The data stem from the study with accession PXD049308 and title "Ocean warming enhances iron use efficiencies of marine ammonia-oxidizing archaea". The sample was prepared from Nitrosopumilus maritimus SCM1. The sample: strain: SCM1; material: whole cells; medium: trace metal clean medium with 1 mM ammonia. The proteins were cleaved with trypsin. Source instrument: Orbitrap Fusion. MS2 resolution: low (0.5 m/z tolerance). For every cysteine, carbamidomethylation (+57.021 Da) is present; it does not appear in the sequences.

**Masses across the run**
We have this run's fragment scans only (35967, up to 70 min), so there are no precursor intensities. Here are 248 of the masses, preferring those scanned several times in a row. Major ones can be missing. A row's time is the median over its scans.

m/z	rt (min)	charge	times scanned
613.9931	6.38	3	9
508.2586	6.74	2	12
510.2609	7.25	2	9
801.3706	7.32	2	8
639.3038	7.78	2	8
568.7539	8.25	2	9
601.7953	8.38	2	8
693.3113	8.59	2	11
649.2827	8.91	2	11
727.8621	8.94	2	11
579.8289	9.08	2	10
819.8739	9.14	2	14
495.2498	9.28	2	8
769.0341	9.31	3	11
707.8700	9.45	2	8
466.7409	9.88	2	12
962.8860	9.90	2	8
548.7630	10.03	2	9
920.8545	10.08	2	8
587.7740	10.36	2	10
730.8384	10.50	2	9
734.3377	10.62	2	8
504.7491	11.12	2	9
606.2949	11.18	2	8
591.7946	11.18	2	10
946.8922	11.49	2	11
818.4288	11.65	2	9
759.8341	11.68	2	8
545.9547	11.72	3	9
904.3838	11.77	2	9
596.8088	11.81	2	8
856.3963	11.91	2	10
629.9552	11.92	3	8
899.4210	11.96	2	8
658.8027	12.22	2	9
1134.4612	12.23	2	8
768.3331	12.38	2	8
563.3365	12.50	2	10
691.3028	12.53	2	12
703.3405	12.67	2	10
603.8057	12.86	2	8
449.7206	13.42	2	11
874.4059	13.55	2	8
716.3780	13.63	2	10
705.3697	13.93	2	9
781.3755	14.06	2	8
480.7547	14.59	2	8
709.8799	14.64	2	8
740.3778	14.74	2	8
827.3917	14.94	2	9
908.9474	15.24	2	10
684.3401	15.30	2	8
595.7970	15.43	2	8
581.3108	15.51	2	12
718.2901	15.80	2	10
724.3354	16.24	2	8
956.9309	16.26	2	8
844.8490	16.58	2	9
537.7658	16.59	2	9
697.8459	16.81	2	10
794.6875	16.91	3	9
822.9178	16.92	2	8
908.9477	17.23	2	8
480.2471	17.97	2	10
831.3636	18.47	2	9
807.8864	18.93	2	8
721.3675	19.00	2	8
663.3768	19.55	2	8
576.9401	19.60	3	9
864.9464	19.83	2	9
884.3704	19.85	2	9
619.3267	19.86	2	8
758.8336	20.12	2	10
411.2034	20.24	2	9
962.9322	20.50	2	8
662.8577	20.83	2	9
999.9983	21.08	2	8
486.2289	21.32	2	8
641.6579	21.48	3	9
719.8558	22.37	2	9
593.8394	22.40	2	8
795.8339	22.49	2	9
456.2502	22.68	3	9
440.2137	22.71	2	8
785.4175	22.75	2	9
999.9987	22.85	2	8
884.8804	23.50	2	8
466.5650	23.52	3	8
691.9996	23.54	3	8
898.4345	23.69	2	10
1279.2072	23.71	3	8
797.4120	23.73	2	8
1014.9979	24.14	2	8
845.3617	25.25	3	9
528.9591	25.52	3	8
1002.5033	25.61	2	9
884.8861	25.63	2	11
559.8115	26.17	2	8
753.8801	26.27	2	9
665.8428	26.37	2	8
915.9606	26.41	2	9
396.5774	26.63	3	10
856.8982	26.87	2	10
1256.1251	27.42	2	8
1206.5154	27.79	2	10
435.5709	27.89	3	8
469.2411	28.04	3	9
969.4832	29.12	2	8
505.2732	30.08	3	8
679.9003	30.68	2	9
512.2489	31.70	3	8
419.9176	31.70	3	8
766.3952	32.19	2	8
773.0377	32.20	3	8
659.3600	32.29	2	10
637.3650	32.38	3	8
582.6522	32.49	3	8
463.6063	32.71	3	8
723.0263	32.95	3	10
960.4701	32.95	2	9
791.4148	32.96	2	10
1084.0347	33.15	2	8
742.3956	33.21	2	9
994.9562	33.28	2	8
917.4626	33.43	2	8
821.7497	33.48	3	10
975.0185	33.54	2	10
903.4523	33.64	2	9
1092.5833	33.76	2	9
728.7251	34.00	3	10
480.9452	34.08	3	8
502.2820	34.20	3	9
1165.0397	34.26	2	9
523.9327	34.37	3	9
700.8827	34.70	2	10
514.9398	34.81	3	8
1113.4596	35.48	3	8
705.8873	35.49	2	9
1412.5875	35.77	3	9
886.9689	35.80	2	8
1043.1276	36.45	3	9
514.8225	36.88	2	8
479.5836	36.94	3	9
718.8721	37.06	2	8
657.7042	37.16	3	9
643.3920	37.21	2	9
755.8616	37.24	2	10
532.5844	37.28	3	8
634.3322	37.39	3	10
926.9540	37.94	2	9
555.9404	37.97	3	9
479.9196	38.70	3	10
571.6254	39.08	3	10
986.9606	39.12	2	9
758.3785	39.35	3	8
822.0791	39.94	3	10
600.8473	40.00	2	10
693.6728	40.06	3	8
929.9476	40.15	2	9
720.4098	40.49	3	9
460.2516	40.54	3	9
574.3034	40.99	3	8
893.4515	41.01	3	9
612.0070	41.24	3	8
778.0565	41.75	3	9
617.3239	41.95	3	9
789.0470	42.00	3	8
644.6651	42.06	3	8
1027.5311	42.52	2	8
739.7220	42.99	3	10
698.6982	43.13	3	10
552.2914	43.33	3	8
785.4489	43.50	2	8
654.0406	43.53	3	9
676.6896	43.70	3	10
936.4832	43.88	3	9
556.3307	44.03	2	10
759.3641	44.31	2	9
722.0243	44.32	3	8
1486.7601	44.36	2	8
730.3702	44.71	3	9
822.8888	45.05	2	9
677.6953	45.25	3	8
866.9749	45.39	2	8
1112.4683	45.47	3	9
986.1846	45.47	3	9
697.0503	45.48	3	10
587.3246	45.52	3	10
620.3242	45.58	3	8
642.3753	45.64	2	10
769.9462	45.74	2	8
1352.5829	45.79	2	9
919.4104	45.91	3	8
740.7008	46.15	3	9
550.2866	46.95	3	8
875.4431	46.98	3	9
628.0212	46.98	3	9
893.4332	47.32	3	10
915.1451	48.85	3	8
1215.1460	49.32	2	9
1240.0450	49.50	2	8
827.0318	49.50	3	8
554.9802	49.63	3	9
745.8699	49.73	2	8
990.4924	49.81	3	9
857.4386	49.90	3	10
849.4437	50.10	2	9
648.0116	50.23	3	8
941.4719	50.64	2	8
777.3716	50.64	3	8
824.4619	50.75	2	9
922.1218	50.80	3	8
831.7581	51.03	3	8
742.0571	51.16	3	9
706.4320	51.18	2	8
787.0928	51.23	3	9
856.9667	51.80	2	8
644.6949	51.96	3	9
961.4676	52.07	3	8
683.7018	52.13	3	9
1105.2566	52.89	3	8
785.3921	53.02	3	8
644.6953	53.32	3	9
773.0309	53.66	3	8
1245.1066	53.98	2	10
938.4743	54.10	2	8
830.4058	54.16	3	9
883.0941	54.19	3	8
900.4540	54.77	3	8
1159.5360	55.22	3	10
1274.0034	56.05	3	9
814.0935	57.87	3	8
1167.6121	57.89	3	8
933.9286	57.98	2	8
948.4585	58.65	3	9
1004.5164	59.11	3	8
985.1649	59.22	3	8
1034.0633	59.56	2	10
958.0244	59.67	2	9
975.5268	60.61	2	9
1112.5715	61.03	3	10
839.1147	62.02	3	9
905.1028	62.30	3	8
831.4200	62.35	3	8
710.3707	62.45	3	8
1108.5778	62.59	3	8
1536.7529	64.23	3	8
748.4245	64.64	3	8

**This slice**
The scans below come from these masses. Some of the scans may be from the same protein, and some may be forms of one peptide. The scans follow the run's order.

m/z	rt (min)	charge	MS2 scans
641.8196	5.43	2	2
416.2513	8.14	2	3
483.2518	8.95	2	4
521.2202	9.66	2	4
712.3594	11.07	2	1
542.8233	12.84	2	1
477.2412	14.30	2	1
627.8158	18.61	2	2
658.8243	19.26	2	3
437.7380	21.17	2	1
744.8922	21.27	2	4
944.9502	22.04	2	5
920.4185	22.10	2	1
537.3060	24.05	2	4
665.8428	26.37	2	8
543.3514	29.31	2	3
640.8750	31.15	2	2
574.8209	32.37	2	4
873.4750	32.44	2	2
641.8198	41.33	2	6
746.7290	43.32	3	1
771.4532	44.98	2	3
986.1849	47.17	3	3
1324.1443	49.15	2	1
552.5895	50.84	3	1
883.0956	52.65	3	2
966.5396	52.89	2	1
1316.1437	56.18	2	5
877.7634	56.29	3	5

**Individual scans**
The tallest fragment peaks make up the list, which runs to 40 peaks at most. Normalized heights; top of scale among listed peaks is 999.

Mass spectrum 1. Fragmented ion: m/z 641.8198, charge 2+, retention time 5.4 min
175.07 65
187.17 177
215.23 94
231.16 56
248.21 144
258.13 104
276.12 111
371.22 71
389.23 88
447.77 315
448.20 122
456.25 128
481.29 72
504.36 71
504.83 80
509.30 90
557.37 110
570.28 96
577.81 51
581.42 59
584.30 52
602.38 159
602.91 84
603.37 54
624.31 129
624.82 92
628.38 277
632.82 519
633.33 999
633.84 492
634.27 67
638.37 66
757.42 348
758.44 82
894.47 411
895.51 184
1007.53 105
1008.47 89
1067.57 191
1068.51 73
Fragment ions: y1+ +R = 175.07, y4+ +GHS = 456.25, y5+ +T = 557.37, y6+ +A = 628.38, y7+ +E = 757.42, y8+ +H = 894.47, y8++ = 447.77, y9+ +I = 1007.53, y9++ = 504.36, y10++ +F = 577.81, b2+ +QF = 276.12, b3+ +I = 389.23, b2-H2O+ = 258.13, b3-H2O+ = 371.22, b4-NH3+ = 509.30, b5-NH3+ = 638.37, a2+ = 248.21, p-H2O++ = 632.82, y7+ isotope = 758.44, y8+ isotope = 895.51
First choice: QFIHEATGHSR [0.99]

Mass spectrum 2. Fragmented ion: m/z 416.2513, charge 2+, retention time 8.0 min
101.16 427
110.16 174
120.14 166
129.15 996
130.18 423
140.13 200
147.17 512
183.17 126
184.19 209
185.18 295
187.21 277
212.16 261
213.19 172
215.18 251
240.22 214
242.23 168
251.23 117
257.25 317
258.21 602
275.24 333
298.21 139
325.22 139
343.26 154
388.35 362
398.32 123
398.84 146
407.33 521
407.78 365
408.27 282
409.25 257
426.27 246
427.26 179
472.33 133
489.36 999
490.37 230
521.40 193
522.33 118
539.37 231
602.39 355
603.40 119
Fragment ions: y1+ +K = 147.17, y2+ +Q = 275.24, y3+ +L = 388.35, y4+ +T = 489.36, y5+ +I = 602.39, b3+ +QTI = 343.26, y1-H2O+ = 129.15, y2-H2O+ = 257.25, y4-NH3+ = 472.33, b2-H2O+ = 212.16, b3-H2O+ = 325.22, b4-H2O+ = 426.27, b5-H2O+ = 539.37, a1+ = 101.16, p-H2O++ = 407.33, y4+ isotope = 490.37, y5+ isotope = 603.40
First choice: QTITLQK [0.99]

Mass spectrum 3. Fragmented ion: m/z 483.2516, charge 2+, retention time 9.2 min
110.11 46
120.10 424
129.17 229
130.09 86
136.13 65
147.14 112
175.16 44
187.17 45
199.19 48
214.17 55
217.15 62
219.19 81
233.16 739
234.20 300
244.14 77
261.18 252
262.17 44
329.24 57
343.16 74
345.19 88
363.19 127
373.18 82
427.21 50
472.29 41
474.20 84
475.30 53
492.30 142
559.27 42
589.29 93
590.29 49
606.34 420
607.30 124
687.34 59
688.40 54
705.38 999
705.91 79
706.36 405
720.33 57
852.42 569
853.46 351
Fragment ions: y1+ +K = 147.14, y2+ +S = 234.20, y3+ +E = 363.19, y4+ +E = 492.30, y5+ +N = 606.34, y6+ +V = 705.38, y7+ +F = 852.42, b2+ +IF = 261.18, y1-H2O+ = 129.17, y2-NH3+ = 217.15, y3-H2O+ = 345.19, y5-NH3+ = 589.29, y6-H2O+ = 687.34, b2-NH3+ = 244.14, a2+ = 233.16, Imm-F = 120.10, y5+ isotope = 607.30, y7+ isotope = 853.46
First choice: IFVNEESK [0.99]

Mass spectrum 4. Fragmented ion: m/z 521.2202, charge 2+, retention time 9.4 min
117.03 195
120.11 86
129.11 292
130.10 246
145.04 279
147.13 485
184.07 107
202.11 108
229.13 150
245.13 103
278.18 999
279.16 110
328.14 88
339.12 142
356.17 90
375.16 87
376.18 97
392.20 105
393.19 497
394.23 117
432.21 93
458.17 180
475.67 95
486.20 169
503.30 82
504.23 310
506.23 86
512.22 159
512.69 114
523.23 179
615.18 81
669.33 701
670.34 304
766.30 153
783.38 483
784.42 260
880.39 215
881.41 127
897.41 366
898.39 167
Fragment ions: y1+ +K = 147.13, y2+ +M = 278.18, y3+ +D = 393.19, y5+ +FE = 669.33, y6+ +N = 783.38, y6++ = 392.20, y7+ +N = 897.41, b2+ +GS = 145.04, y1-H2O+ = 129.11, y3-H2O+ = 375.16, y3-NH3+ = 376.18, y6-NH3+ = 766.30, y7-NH3+ = 880.39, b4-NH3+ = 356.17, b5-NH3+ = 503.30, a2+ = 117.03, p-H2O++ = 512.22, Imm-F = 120.11, y3+ isotope = 394.23, y5+ isotope = 670.34, y6+ isotope = 784.42, y7-NH3+ isotope = 881.41, y7+ isotope = 898.39
First choice: GSNNFEDMK [0.99]

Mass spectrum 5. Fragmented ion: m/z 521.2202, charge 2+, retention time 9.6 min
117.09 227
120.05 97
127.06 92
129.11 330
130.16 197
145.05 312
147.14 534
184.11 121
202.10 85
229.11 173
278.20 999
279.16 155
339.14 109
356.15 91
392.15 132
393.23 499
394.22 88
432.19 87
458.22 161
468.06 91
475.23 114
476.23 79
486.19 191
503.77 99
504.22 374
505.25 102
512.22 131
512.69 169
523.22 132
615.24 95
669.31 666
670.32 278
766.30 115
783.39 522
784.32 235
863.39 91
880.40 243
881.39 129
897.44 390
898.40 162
Same precursor as scan 4 and at about the same time. The peaks in common include scan 4's b2+, y1+, y2+, y3+, y5+, y6+, y6++ and y7+.
Fragment ions: y1+ +K = 147.14, y2+ +M = 278.20, y3+ +D = 393.23, y5+ +FE = 669.31, y6+ +N = 783.39, y6++ = 392.15, y7+ +N = 897.44, b2+ +GS = 145.05, y1-H2O+ = 129.11, y6-NH3+ = 766.30, y7-NH3+ = 880.40, b2-H2O+ = 127.06, b4-NH3+ = 356.15, a2+ = 117.09, p-H2O++ = 512.22, Imm-F = 120.05, y3+ isotope = 394.22, y5+ isotope = 670.32, y6+ isotope = 784.32, y7-NH3+ isotope = 881.39, y7+ isotope = 898.40
First choice: GSNNFEDMK [0.99]

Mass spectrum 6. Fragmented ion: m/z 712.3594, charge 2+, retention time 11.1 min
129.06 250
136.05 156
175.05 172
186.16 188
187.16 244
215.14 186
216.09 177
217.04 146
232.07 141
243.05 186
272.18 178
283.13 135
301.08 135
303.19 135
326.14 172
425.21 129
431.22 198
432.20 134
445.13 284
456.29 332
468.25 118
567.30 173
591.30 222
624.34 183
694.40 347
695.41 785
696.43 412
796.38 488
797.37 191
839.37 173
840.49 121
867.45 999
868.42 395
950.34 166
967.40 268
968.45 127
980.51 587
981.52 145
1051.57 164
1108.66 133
Fragment ions: y1+ +R = 175.05, y2+ +K = 303.19, y6+ = 839.37, y7+ +Q = 967.40, y9++ +TI = 591.30, b2+ +IE = 243.05, y7-NH3+ = 950.34, b3-H2O+ = 326.14, b5-H2O+ = 567.30, a2+ = 215.14, Imm-Y = 136.05, y6+ isotope = 840.49, y7+ isotope = 968.45
First choice: IETIQEYDEKR [0.99]

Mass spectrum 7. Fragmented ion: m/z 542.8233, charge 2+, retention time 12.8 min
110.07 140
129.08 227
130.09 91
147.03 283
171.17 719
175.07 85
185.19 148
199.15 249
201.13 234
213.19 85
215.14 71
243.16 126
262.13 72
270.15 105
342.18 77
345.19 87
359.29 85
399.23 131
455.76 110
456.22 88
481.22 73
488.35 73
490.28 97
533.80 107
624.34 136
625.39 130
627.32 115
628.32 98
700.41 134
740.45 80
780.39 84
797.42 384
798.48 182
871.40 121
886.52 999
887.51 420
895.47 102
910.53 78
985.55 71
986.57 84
Fragment ions: y1+ +K = 147.03, y3+ +IV = 359.29, y4+ +E = 488.35, y8+ = 886.52, y9+ +V = 985.55, b2+ +VV = 199.15, y1-H2O+ = 129.08, b5-NH3+ = 481.22, a2+ = 171.17, a9+ = 910.53, p-H2O++ = 533.80, y8+ isotope = 887.51
First choice: VVGNQVEIVK [0.99]

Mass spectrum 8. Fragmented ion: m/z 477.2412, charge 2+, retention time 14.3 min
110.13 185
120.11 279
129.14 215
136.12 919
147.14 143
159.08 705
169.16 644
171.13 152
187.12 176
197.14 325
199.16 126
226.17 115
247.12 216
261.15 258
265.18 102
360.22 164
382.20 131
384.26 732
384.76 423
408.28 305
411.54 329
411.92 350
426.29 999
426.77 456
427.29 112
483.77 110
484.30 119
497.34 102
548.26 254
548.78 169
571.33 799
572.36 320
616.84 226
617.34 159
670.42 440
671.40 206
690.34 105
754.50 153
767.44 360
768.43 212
Fragment ions: y1+ +K = 147.14, y2+ +N = 261.15, y3+ +F = 408.28, y4+ +Y = 571.33, y5+ +V = 670.42, y6+ +P = 767.44, y6++ = 384.26, b2+ +DA = 187.12, y1-H2O+ = 129.14, b2-H2O+ = 169.16, a2+ = 159.08, Imm-F = 120.11, Imm-Y = 136.12, y4+ isotope = 572.36, y5+ isotope = 671.40, y6+ isotope = 768.43
First choice: DAPVYFNK [0.99]

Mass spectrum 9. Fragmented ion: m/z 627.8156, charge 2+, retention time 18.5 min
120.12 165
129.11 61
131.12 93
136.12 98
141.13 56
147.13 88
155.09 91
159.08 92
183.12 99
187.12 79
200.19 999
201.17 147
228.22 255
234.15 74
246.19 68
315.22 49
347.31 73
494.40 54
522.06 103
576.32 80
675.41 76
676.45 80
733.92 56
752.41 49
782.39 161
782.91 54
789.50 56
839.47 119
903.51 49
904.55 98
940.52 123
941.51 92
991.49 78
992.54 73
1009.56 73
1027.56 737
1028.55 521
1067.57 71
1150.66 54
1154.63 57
Fragment ions: y1+ +K = 147.13, y2+ +V = 246.19, y3+ +T = 347.31, y4+ +F = 494.40, y6+ +EE = 752.41, y7+ +S = 839.47, y8+ +T = 940.52, y9+ +S = 1027.56, b2+ +NI = 228.22, b3+ +S = 315.22, y1-H2O+ = 129.11, b9-H2O+ = 991.49, a2+ = 200.19, Imm-F = 120.12, y8+ isotope = 941.51, y9+ isotope = 1028.55
First choice: NISTSEEFTVK [0.99]

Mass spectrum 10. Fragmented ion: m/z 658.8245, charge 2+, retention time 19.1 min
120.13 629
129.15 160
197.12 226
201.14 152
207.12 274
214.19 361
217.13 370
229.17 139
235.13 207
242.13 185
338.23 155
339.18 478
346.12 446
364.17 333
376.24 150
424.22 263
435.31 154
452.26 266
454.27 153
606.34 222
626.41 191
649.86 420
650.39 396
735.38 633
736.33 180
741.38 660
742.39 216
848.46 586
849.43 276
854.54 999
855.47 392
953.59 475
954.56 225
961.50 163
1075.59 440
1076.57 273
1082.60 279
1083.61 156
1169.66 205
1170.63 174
Fragment ions: y4+ = 454.27, y6+ +TA = 626.41, y7+ +D = 741.38, y8+ +I = 854.54, y9+ +V = 953.59, y10+ +E = 1082.60, y11+ +S = 1169.66, b2+ +FS = 235.13, b3+ +E = 364.17, b11+ = 1170.63, y1-H2O+ = 129.15, b2-H2O+ = 217.13, b3-H2O+ = 346.12, a2+ = 207.12, a4+ = 435.31, p-H2O++ = 649.86, y7+ isotope = 742.39, y8+ isotope = 855.47, y9+ isotope = 954.56, y10+ isotope = 1083.61
First choice: FSEVIDTAGSYK [0.99]

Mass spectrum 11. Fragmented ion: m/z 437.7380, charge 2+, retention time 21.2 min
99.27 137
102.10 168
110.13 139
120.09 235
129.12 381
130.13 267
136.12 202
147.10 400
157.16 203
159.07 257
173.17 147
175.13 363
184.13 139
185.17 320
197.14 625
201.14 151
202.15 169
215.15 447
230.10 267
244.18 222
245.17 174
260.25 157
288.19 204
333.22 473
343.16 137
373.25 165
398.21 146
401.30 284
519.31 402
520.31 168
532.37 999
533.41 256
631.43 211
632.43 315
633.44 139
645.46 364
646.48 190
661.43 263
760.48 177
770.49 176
Fragment ions: y1+ +K = 147.10, y3+ +GE = 333.22, y4+ +W = 519.31, y4++ = 260.25, y5+ +L = 632.43, y6++ +I = 373.25, y1-H2O+ = 129.12, a1+ = 102.10, a2+ = 215.15, Imm-W = 159.07, y4+ isotope = 520.31, y5+ isotope = 633.44
First choice: EILWGEK [0.90]

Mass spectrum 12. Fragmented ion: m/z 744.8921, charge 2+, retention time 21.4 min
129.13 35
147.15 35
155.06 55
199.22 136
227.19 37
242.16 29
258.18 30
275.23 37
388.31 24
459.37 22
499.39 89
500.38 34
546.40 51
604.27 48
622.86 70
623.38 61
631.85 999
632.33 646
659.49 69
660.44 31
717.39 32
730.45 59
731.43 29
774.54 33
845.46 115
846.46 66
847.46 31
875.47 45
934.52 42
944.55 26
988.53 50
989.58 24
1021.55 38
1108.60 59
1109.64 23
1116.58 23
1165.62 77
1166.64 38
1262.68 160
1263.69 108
Fragment ions: y1+ +K = 147.15, y2+ +Q = 275.23, y3+ +L = 388.31, y4+ +A = 459.37, y5+ +S = 546.40, y6+ +I = 659.49, y7+ +D = 774.54, y8+ +C = 934.52, y9+ +S = 1021.55, y10+ +S = 1108.60, y11+ +G = 1165.62, y12+ +P = 1262.68, y12++ = 631.85, b2+ +LI = 227.19, y1-H2O+ = 129.13, y2-NH3+ = 258.18, y12-H2O++ = 622.86, a2+ = 199.22, y6+ isotope = 660.44, y10+ isotope = 1109.64, y11+ isotope = 1166.64, y12+ isotope = 1263.69
First choice: LIPGSSCDISALQK [0.99]

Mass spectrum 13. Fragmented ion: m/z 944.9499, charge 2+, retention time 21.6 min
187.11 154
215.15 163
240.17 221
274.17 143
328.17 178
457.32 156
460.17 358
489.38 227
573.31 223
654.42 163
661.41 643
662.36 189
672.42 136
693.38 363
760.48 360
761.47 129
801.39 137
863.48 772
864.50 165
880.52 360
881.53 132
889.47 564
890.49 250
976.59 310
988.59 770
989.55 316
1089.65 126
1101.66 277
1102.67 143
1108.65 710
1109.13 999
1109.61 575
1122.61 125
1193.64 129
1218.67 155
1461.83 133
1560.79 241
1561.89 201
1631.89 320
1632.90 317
Fragment ions: y7+ = 693.38, y9+ +GI = 863.48, y10+ +I = 976.59, y11+ +L = 1089.65, y12+ +E = 1218.67, y14+ +NE = 1461.83, b6-NH3+ = 654.42, y9+ isotope = 864.50
First choice: SPNENEELIGIGSTDSAR [0.90]

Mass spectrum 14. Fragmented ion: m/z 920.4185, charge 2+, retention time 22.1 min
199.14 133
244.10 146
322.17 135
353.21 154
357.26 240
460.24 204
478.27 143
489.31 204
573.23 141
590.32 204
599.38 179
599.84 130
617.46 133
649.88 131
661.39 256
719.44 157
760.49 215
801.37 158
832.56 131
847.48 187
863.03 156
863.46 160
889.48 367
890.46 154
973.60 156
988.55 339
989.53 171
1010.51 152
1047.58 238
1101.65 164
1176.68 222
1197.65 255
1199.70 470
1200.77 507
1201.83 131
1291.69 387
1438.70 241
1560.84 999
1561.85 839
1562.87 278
Fragment ions: y5+ = 590.32, y6+ +E = 719.44, y7+ +L = 832.56, y9+ +TN = 1047.58, y10+ +E = 1176.68, y11+ +D = 1291.69, y12+ +F = 1438.70, b2+ +EN = 244.10
First choice: ENGTFDETNLENSELK [0.99]

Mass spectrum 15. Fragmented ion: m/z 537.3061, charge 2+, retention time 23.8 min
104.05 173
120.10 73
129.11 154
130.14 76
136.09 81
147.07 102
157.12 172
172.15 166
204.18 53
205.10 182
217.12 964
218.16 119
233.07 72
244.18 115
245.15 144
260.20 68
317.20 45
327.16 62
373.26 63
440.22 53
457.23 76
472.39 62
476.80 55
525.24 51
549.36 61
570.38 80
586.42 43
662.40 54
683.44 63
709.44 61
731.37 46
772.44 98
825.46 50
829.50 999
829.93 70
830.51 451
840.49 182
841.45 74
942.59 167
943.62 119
Fragment ions: y1+ +K = 147.07, y2+ +I = 260.20, y3+ +L = 373.26, y4+ +V = 472.39, y5+ +N = 586.42, y7+ +GE = 772.44, y8+ +G = 829.50, y9+ +L = 942.59, b2+ +ML = 245.15, y1-H2O+ = 129.11, b7-H2O+ = 683.44, a2+ = 217.12, y9+ isotope = 943.62
First choice: MLGGENVLIK [0.99]

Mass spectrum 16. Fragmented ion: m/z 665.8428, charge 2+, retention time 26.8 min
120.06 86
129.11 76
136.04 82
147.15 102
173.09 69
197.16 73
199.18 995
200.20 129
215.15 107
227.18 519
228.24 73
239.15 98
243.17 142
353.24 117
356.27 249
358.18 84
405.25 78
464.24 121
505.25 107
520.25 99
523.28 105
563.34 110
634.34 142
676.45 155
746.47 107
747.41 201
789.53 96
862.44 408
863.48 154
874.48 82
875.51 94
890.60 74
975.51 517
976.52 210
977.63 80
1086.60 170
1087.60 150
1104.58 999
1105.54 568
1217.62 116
Fragment ions: y1+ +K = 147.15, y3+ +EE = 405.25, y4+ +D = 520.25, y5+ +N = 634.34, y6+ +L = 747.41, y7+ +D = 862.44, y8+ +L = 975.51, y9+ +E = 1104.58, y10+ +I = 1217.62, b2+ +II = 227.18, b3+ +E = 356.27, y1-H2O+ = 129.11, y9-H2O+ = 1086.60, a2+ = 199.18, y7+ isotope = 863.48, y8+ isotope = 976.52, y9+ isotope = 1105.54
First choice: IIELDLNDEEK [0.99]

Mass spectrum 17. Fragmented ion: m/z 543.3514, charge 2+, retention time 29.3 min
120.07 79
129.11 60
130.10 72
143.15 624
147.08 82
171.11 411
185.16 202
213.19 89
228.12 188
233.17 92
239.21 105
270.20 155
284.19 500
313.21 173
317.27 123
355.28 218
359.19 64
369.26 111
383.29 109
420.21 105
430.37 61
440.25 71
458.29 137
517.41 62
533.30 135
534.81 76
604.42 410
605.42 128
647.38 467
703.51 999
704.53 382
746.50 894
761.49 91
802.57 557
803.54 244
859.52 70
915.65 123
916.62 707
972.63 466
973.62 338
Fragment ions: y1+ +K = 147.08, y3+ +AV = 317.27, y4+ +I = 430.37, y5+ +S = 517.41, y6+ +S = 604.42, y7+ +V = 703.51, y8+ +V = 802.57, y9+ +L = 915.65, y9++ = 458.29, y10+ +G = 972.63, b2+ +IG = 171.11, b3+ +L = 284.19, b4+ +V = 383.29, y1-H2O+ = 129.11, y1-NH3+ = 130.10, a2+ = 143.15, a4+ = 355.28, y6+ isotope = 605.42, y7+ isotope = 704.53, y8+ isotope = 803.54, y10+ isotope = 973.62
First choice: IGLVVSSIAVK [0.99]

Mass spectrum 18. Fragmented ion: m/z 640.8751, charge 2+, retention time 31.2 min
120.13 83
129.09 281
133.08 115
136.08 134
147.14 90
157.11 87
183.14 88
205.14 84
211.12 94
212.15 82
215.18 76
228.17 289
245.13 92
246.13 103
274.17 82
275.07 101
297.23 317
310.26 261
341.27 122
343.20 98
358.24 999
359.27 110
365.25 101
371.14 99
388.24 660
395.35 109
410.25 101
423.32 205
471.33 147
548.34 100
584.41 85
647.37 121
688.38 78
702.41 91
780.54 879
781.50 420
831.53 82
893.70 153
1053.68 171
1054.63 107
Fragment ions: y1+ +K = 147.14, y3+ +PN = 358.24, y4+ +I = 471.33, y5+ +L = 584.41, y7+ +PV = 780.54, y8+ +L = 893.70, y9+ +C = 1053.68, b2+ +LN = 228.17, b3+ +C = 388.24, y1-H2O+ = 129.09, y3-NH3+ = 341.27, b2-NH3+ = 211.12, b3-NH3+ = 371.14, y3+ isotope = 359.27, y7+ isotope = 781.50, y9+ isotope = 1054.63
First choice: LNCLPVLIPNK [0.99]

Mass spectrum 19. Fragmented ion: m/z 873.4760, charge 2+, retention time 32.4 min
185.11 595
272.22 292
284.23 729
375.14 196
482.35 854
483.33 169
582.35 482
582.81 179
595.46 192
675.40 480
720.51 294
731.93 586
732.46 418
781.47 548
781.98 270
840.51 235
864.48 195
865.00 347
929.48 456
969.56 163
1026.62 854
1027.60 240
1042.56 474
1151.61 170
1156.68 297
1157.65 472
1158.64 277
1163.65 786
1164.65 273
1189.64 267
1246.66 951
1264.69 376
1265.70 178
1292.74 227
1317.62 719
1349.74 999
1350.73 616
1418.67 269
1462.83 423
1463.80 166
Fragment ions: y2+ +PR = 272.22, y4+ +PL = 482.35, y5+ +L = 595.46, y7+ +NM = 840.51, y8+ +E = 969.56, y9+ +G = 1026.62, y10+ +H = 1163.65, y10++ = 582.35, y11+ +E = 1292.74, y12+ +G = 1349.74, y12++ = 675.40, y13+ +I = 1462.83, y13++ = 731.93, y14++ +V = 781.47, b2+ +AL = 185.11, b3+ +V = 284.23, b7+ = 720.51, b11+ = 1151.61, b12+ +L = 1264.69, b12-H2O+ = 1246.66, p-H2O++ = 864.48, y4+ isotope = 483.33, y9+ isotope = 1027.60, y10+ isotope = 1164.65, b12+ isotope = 1265.70, y12+ isotope = 1350.73, y13+ isotope = 1463.80
First choice: ALVIGEHGENMLPLPR [0.99]

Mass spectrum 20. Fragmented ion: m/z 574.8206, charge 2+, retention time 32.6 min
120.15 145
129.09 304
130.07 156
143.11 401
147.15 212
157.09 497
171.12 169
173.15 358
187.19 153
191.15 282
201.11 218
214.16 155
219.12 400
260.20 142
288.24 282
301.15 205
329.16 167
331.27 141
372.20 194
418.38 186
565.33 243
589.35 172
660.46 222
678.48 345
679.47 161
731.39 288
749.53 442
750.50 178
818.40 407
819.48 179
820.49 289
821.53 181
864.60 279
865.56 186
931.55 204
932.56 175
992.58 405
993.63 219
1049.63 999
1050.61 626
Fragment ions: y1+ +K = 147.15, y2+ +L = 260.20, y3+ +A = 331.27, y4+ +S = 418.38, y5+ +F = 565.33, y6+ +L = 678.48, y7+ +A = 749.53, y8+ +A = 820.49, y10+ +GD = 992.58, y11+ +G = 1049.63, b2+ +VG = 157.09, b3+ +G = 214.16, b4+ +D = 329.16, b8+ = 731.39, b9+ +S = 818.40, y6-H2O+ = 660.46, a2+ = 129.09, a4+ = 301.15, a5+ = 372.20, Imm-F = 120.15, y6+ isotope = 679.47, y7+ isotope = 750.50, b9+ isotope = 819.48, y8+ isotope = 821.53, y10+ isotope = 993.63, y11+ isotope = 1050.61
First choice: VGGDAALFSALK [0.99]

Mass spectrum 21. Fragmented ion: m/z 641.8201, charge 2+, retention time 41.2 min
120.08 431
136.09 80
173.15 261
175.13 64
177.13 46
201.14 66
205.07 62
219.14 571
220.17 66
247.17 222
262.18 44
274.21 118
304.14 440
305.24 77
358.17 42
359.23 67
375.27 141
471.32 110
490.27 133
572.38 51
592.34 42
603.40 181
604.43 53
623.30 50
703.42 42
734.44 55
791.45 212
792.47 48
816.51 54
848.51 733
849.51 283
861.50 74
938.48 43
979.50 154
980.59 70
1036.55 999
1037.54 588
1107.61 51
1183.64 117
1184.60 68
Fragment ions: y1+ +R = 175.13, y2+ +S = 262.18, y3+ +L = 375.27, y4+ +D = 490.27, y5+ +L = 603.40, y6+ +M = 734.44, y7+ +G = 791.45, y8+ +G = 848.51, y9+ +M = 979.50, y10+ +G = 1036.55, y11+ +F = 1183.64, y11++ = 592.34, b2+ +VF = 247.17, b3+ +G = 304.14, y3-NH3+ = 358.17, a2+ = 219.14, Imm-F = 120.08, y5+ isotope = 604.43, y7+ isotope = 792.47, y8+ isotope = 849.51, y9+ isotope = 980.59, y10+ isotope = 1037.54, y11+ isotope = 1184.60
First choice: VFGMGGMLDLSR [0.99]

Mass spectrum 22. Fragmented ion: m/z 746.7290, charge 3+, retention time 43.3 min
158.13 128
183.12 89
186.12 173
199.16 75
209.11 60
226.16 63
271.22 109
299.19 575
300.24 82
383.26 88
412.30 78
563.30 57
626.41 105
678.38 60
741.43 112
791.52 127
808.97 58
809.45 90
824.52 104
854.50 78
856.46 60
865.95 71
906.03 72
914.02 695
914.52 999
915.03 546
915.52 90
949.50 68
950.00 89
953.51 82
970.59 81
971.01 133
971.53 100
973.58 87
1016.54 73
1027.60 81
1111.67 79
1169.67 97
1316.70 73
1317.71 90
Compared with scan 10, the neutral mass is about 921.53 Da heavier. Shared peaks include that scan's y6+, y7+, y8+, y9+ and y11+.
Fragment ions: y3++ +SYK = 199.16, y6+ +TAG = 626.41, y7+ +D = 741.43, y8+ +I = 854.50, y9+ +V = 953.51, y11+ +SE = 1169.67, y12+ +F = 1316.70, y15++ +GDK = 808.97, y17++ +PI = 914.02, y18++ +I = 970.59, b2+ +NA = 186.12, b3+ +L = 299.19, b4+ +I = 412.30, y16-H2O++ = 856.46, a2+ = 158.13, a3+ = 271.22
First choice: NALIPIGDKFSEVIDTAGSYK [0.99]

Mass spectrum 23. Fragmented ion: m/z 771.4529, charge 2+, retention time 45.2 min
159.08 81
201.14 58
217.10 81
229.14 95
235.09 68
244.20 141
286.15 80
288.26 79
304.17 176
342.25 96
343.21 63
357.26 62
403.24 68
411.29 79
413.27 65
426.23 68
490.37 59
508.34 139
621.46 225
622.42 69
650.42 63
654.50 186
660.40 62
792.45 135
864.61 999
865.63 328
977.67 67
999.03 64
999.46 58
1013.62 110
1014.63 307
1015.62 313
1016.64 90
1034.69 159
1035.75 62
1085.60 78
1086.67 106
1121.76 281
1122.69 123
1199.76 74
Fragment ions: y2+ +PK = 244.20, y3+ +L = 357.26, y6+ +PSL = 654.50, y8+ +PL = 864.61, y9+ +I = 977.67, y10+ +G = 1034.69, y11+ +S = 1121.76, b2+ +FS = 235.09, b5+ +SVS = 508.34, b2-H2O+ = 217.10, b3-H2O+ = 304.17, b4-H2O+ = 403.24, b5-H2O+ = 490.37, b7-H2O+ = 660.40, a7+ = 650.42, y8+ isotope = 865.63, y10+ isotope = 1035.75, y11+ isotope = 1122.69
First choice: FSSVSGIPLPSLLPK [0.99]

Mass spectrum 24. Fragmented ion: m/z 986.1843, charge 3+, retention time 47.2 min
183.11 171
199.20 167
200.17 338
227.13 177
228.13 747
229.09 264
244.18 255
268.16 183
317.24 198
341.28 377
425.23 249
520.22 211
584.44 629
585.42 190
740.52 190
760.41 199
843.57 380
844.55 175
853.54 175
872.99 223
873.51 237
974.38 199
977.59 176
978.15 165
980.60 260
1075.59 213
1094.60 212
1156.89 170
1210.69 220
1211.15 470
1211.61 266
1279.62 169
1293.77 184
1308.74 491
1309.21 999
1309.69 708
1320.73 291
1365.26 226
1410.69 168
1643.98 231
Fragment ions: y3+ +IGK = 317.24, y5++ +AV = 244.18, y6+ +P = 584.44, y8+ +GV = 740.52, y9+ +I = 853.54, y23++ = 1210.69, y25++ +PV = 1308.74, y25+++ = 872.99, y26++ +I = 1365.26, b2+ +QV = 228.13, b3+ +I = 341.28, b25++ = 1320.73, y19-H2O++ = 977.59, b5-NH3+ = 520.22, a2+ = 200.17, p-H2O+++ = 980.60, y6+ isotope = 585.42
First choice: QVIPVATYLDGEYDHSDVTIGVPAVIGK [0.90]

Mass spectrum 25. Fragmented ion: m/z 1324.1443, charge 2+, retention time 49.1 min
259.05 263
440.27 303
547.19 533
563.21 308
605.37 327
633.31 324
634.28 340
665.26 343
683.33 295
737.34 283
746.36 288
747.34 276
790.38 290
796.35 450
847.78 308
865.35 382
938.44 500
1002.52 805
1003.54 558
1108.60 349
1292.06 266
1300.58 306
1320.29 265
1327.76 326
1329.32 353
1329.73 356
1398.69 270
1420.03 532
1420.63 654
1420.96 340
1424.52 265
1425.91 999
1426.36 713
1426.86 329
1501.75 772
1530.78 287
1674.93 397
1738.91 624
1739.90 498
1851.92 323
Fragment ions: y8+ = 1002.52, y11+ +PLD = 1327.76, y15+ = 1738.91, y16+ +I = 1851.92, b6+ = 683.33, b7+ +I = 796.35, b14+ = 1530.78, b6-H2O+ = 665.26, y8+ isotope = 1003.54, y15+ isotope = 1739.90
First choice: YADDSMIIPVTNPLDPM[Oxidation]AYITYK [0.90]

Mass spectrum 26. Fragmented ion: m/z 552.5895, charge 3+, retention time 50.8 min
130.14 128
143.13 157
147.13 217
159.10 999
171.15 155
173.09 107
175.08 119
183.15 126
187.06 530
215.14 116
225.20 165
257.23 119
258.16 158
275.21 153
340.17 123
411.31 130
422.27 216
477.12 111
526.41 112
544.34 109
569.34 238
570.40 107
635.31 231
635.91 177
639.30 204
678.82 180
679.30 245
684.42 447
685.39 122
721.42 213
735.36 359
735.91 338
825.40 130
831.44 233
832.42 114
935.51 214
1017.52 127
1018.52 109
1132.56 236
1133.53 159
Fragment ions: y1+ +K = 147.13, y2+ +Q = 275.21, y3+ +F = 422.27, y4+ +F = 569.34, y5+ +D = 684.42, y6+ +F = 831.44, y7+ +W = 1017.52, y8+ +D = 1132.56, y9++ +H = 635.31, y10++ +S = 679.30, y11++ +L = 735.36, b2+ +DA = 187.06, b6+ = 639.30, b7+ +W = 825.40, b9++ +FD = 544.34, y1-NH3+ = 130.14, y2-H2O+ = 257.23, y2-NH3+ = 258.16, Imm-W = 159.10, y4+ isotope = 570.40, y5+ isotope = 685.39, y6+ isotope = 832.42, y8+ isotope = 1133.53
First choice: DALSHDWFDFFQK [0.99]

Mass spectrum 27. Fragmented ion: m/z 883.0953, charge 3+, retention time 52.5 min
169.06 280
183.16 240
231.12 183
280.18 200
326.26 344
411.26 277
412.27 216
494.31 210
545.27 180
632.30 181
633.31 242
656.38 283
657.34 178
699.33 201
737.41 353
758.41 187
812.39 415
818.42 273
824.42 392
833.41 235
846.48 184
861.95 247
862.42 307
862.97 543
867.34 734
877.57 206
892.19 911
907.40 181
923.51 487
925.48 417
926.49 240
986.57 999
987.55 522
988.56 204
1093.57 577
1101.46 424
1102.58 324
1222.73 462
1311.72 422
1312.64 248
Fragment ions: y3+ +TYK = 411.26, y6+ +AYI = 758.41, y8+ +PM = 986.57, y9+ +D = 1101.46, y11+ +PL = 1311.72, y11++ = 656.38, y15++ = 862.42, b6+ = 699.33, b7+ +I = 812.39, b8+ +I = 925.48, b11+ +PVT = 1222.73, b8-H2O+ = 907.40, a10+ = 1093.57, b8+ isotope = 926.49, y8+ isotope = 987.55, y9+ isotope = 1102.58, y11+ isotope = 1312.64
First choice: YADDSM[Oxidation]IIPVTNPLDPMAYITYK [0.90]

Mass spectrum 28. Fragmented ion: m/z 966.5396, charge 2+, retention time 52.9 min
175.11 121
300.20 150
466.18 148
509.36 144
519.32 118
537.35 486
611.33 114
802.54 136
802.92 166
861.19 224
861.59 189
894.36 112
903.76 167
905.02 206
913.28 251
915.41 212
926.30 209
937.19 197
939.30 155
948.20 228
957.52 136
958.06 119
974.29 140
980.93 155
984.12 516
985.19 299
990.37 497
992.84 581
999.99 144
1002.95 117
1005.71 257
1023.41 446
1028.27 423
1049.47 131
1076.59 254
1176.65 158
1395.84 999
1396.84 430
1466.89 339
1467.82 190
Fragment ions: y1+ +R = 175.11, y14+ = 1395.84, y15+ +A = 1466.89, y16++ +H = 802.92, b5+ = 466.18, b6+ +A = 537.35, b12+ = 1076.59, b6-H2O+ = 519.32, a6+ = 509.36, p-H2O++ = 957.52, y14+ isotope = 1396.84, y15+ isotope = 1467.82
First choice: GATVHAPGNAISAIVEAVVR [0.90]

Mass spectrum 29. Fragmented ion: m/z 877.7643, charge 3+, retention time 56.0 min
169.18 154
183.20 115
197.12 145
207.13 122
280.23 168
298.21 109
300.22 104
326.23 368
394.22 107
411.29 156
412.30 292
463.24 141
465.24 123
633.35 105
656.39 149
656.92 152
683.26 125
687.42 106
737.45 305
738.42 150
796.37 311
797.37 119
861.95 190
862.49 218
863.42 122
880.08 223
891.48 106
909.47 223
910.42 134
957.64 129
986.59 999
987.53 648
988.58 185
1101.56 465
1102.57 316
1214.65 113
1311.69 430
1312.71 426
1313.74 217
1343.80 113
Compared with scan 27, the neutral mass is about 15.99 Da lighter. Recurring here: that scan's y3+, y8+, y9+, y11+, y11++ and y15++. Shifted by that mass: that scan's b6+ to 683.26, b7+ to 796.37, b8+ to 909.47.
Fragment ions: y3+ +TYK = 411.29, y5+ +YI = 687.42, y8+ +PMA = 986.59, y9+ +D = 1101.56, y10+ +L = 1214.65, y11+ +P = 1311.69, y11++ = 656.39, y15++ = 861.95, b4+ = 465.24, b6+ +SM = 683.26, b7+ +I = 796.37, b8+ +I = 909.47, y3-NH3+ = 394.22, b8-H2O+ = 891.48, a2+ = 207.13, b7+ isotope = 797.37, b8+ isotope = 910.42, y8+ isotope = 987.53, y9+ isotope = 1102.57, y11+ isotope = 1312.71
First choice: YADDSMIIPVTNPLDPMAYITYK [0.90]

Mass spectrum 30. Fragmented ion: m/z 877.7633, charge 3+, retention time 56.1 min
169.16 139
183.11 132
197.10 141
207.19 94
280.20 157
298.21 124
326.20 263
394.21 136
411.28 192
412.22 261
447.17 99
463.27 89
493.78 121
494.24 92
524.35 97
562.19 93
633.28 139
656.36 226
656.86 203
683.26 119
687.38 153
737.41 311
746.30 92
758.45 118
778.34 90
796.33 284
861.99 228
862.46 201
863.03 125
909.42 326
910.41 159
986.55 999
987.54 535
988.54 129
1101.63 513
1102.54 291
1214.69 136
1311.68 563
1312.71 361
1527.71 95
The same precursor as scan 29 and at about the same time. The peaks in common include scan 29's y3+, y5+, y8+, y9+, y10+, y11+, y11++ and y15++.
Fragment ions: y3+ +TYK = 411.28, y4+ +I = 524.35, y5+ +Y = 687.38, y6+ +A = 758.45, y8+ +PM = 986.55, y8++ = 493.78, y9+ +D = 1101.63, y10+ +L = 1214.69, y11+ +P = 1311.68, y11++ = 656.36, y15++ = 861.99, b6+ = 683.26, b7+ +I = 796.33, b8+ +I = 909.42, y3-NH3+ = 394.21, b4-H2O+ = 447.17, b7-H2O+ = 778.34, a2+ = 207.19, b8+ isotope = 910.41, y8+ isotope = 987.54, y9+ isotope = 1102.54, y11+ isotope = 1312.71
First choice: YADDSMIIPVTNPLDPMAYITYK [0.99]

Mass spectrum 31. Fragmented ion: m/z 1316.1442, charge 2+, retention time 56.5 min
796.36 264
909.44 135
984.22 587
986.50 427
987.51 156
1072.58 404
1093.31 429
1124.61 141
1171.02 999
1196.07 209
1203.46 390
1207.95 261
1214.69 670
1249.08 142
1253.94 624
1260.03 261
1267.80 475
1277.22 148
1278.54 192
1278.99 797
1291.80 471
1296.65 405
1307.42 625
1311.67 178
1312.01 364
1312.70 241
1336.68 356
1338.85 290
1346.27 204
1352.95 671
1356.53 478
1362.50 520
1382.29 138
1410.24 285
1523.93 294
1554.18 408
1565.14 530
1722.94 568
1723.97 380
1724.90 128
Same neutral mass as scan 29, at another charge. The peaks in common include that scan's b7+, b8+, y8+, y10+ and y11+.
Fragment ions: y8+ = 986.50, y10+ +LD = 1214.69, y11+ +P = 1312.01, y15+ = 1722.94, b7+ = 796.36, b8+ +I = 909.44, p-H2O++ = 1307.42, y8+ isotope = 987.51, y15+ isotope = 1723.97
First choice: YADDSMIIPVTNPLDPMAYITYK [0.60]; other [0.40]

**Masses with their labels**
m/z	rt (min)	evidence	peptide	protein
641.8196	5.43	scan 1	QFIHEATGHSR	mdh
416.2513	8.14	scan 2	QTITLQK	rps17
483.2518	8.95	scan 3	IFVNEESK	Proteasome assembly chaperone family protein (A9A3B4)
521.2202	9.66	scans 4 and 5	GSNNFEDMK	mdh
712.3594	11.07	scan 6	IETIQEYDEKR	Peptidase C26 (A9A3C8)
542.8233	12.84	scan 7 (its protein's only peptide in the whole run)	VVGNQVEIVK	Uncharacterized protein (A9A4T3) (rests on one peptide)
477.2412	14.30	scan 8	DAPVYFNK	rps17
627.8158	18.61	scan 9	NISTSEEFTVK	Uncharacterized protein (A9A3N1)
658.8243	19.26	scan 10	FSEVIDTAGSYK	Uncharacterized protein (A9A3N1)
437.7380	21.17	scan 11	EILWGEK	Uncharacterized protein (A9A4D4)
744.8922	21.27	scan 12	LIPGSSCDISALQK	Proteasome assembly chaperone family protein (A9A3B4)
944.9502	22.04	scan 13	SPNENEELIGIGSTDSAR	Proteasome assembly chaperone family protein (A9A3B4)
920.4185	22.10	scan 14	ENGTFDETNLENSELK	Uncharacterized protein (A9A4D4)
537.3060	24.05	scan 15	MLGGENVLIK	eif1a
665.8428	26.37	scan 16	IIELDLNDEEK	mdh
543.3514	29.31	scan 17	IGLVVSSIAVK	Proteasome assembly chaperone family protein (A9A3B4)
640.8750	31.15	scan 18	LNCLPVLIPNK	Peptidase C26 (A9A3C8)
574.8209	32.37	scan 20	VGGDAALFSALK	mdh
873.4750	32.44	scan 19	ALVIGEHGENMLPLPR	mdh
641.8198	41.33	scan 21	VFGMGGMLDLSR	mdh
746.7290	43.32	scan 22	NALIPIGDKFSEVIDTAGSYK	Uncharacterized protein (A9A3N1)
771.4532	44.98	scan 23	FSSVSGIPLPSLLPK	mdh
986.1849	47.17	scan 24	QVIPVATYLDGEYDHSDVTIGVPAVIGK	mdh
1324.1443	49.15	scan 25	YADDSMIIPVTNPLDPM[Oxidation]AYITYK	mdh
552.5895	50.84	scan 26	DALSHDWFDFFQK	Peptidase C26 (A9A3C8)
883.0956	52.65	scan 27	YADDSM[Oxidation]IIPVTNPLDPMAYITYK	mdh
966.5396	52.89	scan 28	GATVHAPGNAISAIVEAVVR	mdh
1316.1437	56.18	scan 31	YADDSMIIPVTNPLDPMAYITYK (uncertain)	mdh, if the peptide is right
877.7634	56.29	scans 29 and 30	YADDSMIIPVTNPLDPMAYITYK	mdh

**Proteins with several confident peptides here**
- Scans 1, 4, 5, 16, 19, 20, 21, 23, 24, 25, 27, 28, 29 and 30: 10 peptides of Malate dehydrogenase (mdh, A9A450). These scans cover residues 10-21, 59-67, 107-129, 138-149, 152-162, 167-197, 219-238, 242-269 and 275-285 of its 304 residues. Scan 31 may belong here too.
- Scans 2 and 8: 2 peptides of Small ribosomal subunit protein uS17 (rps17, A9A5I6). These scans cover residues 45-59 of its 107 residues.
- Scans 3, 12, 13 and 17: 4 peptides of Proteasome assembly chaperone family protein (Nmar_0647, A9A3B4). These scans cover residues 72-79, 110-138 and 199-212 of its 237 residues.
- Scans 6, 18 and 26: 3 peptides of Peptidase C26 (Nmar_0661, A9A3C8). These scans cover residues 11-45 of its 212 residues.
- Scans 9, 10 and 22: 3 peptides of Uncharacterized protein (Nmar_1397, A9A3N1). These scans cover residues 116-136 and 148-158 of its 158 residues.
- Scans 11 and 14: 2 peptides of Uncharacterized protein (Nmar_0727, A9A4D4). These scans cover residues 18-33 and 69-75 of its 204 residues.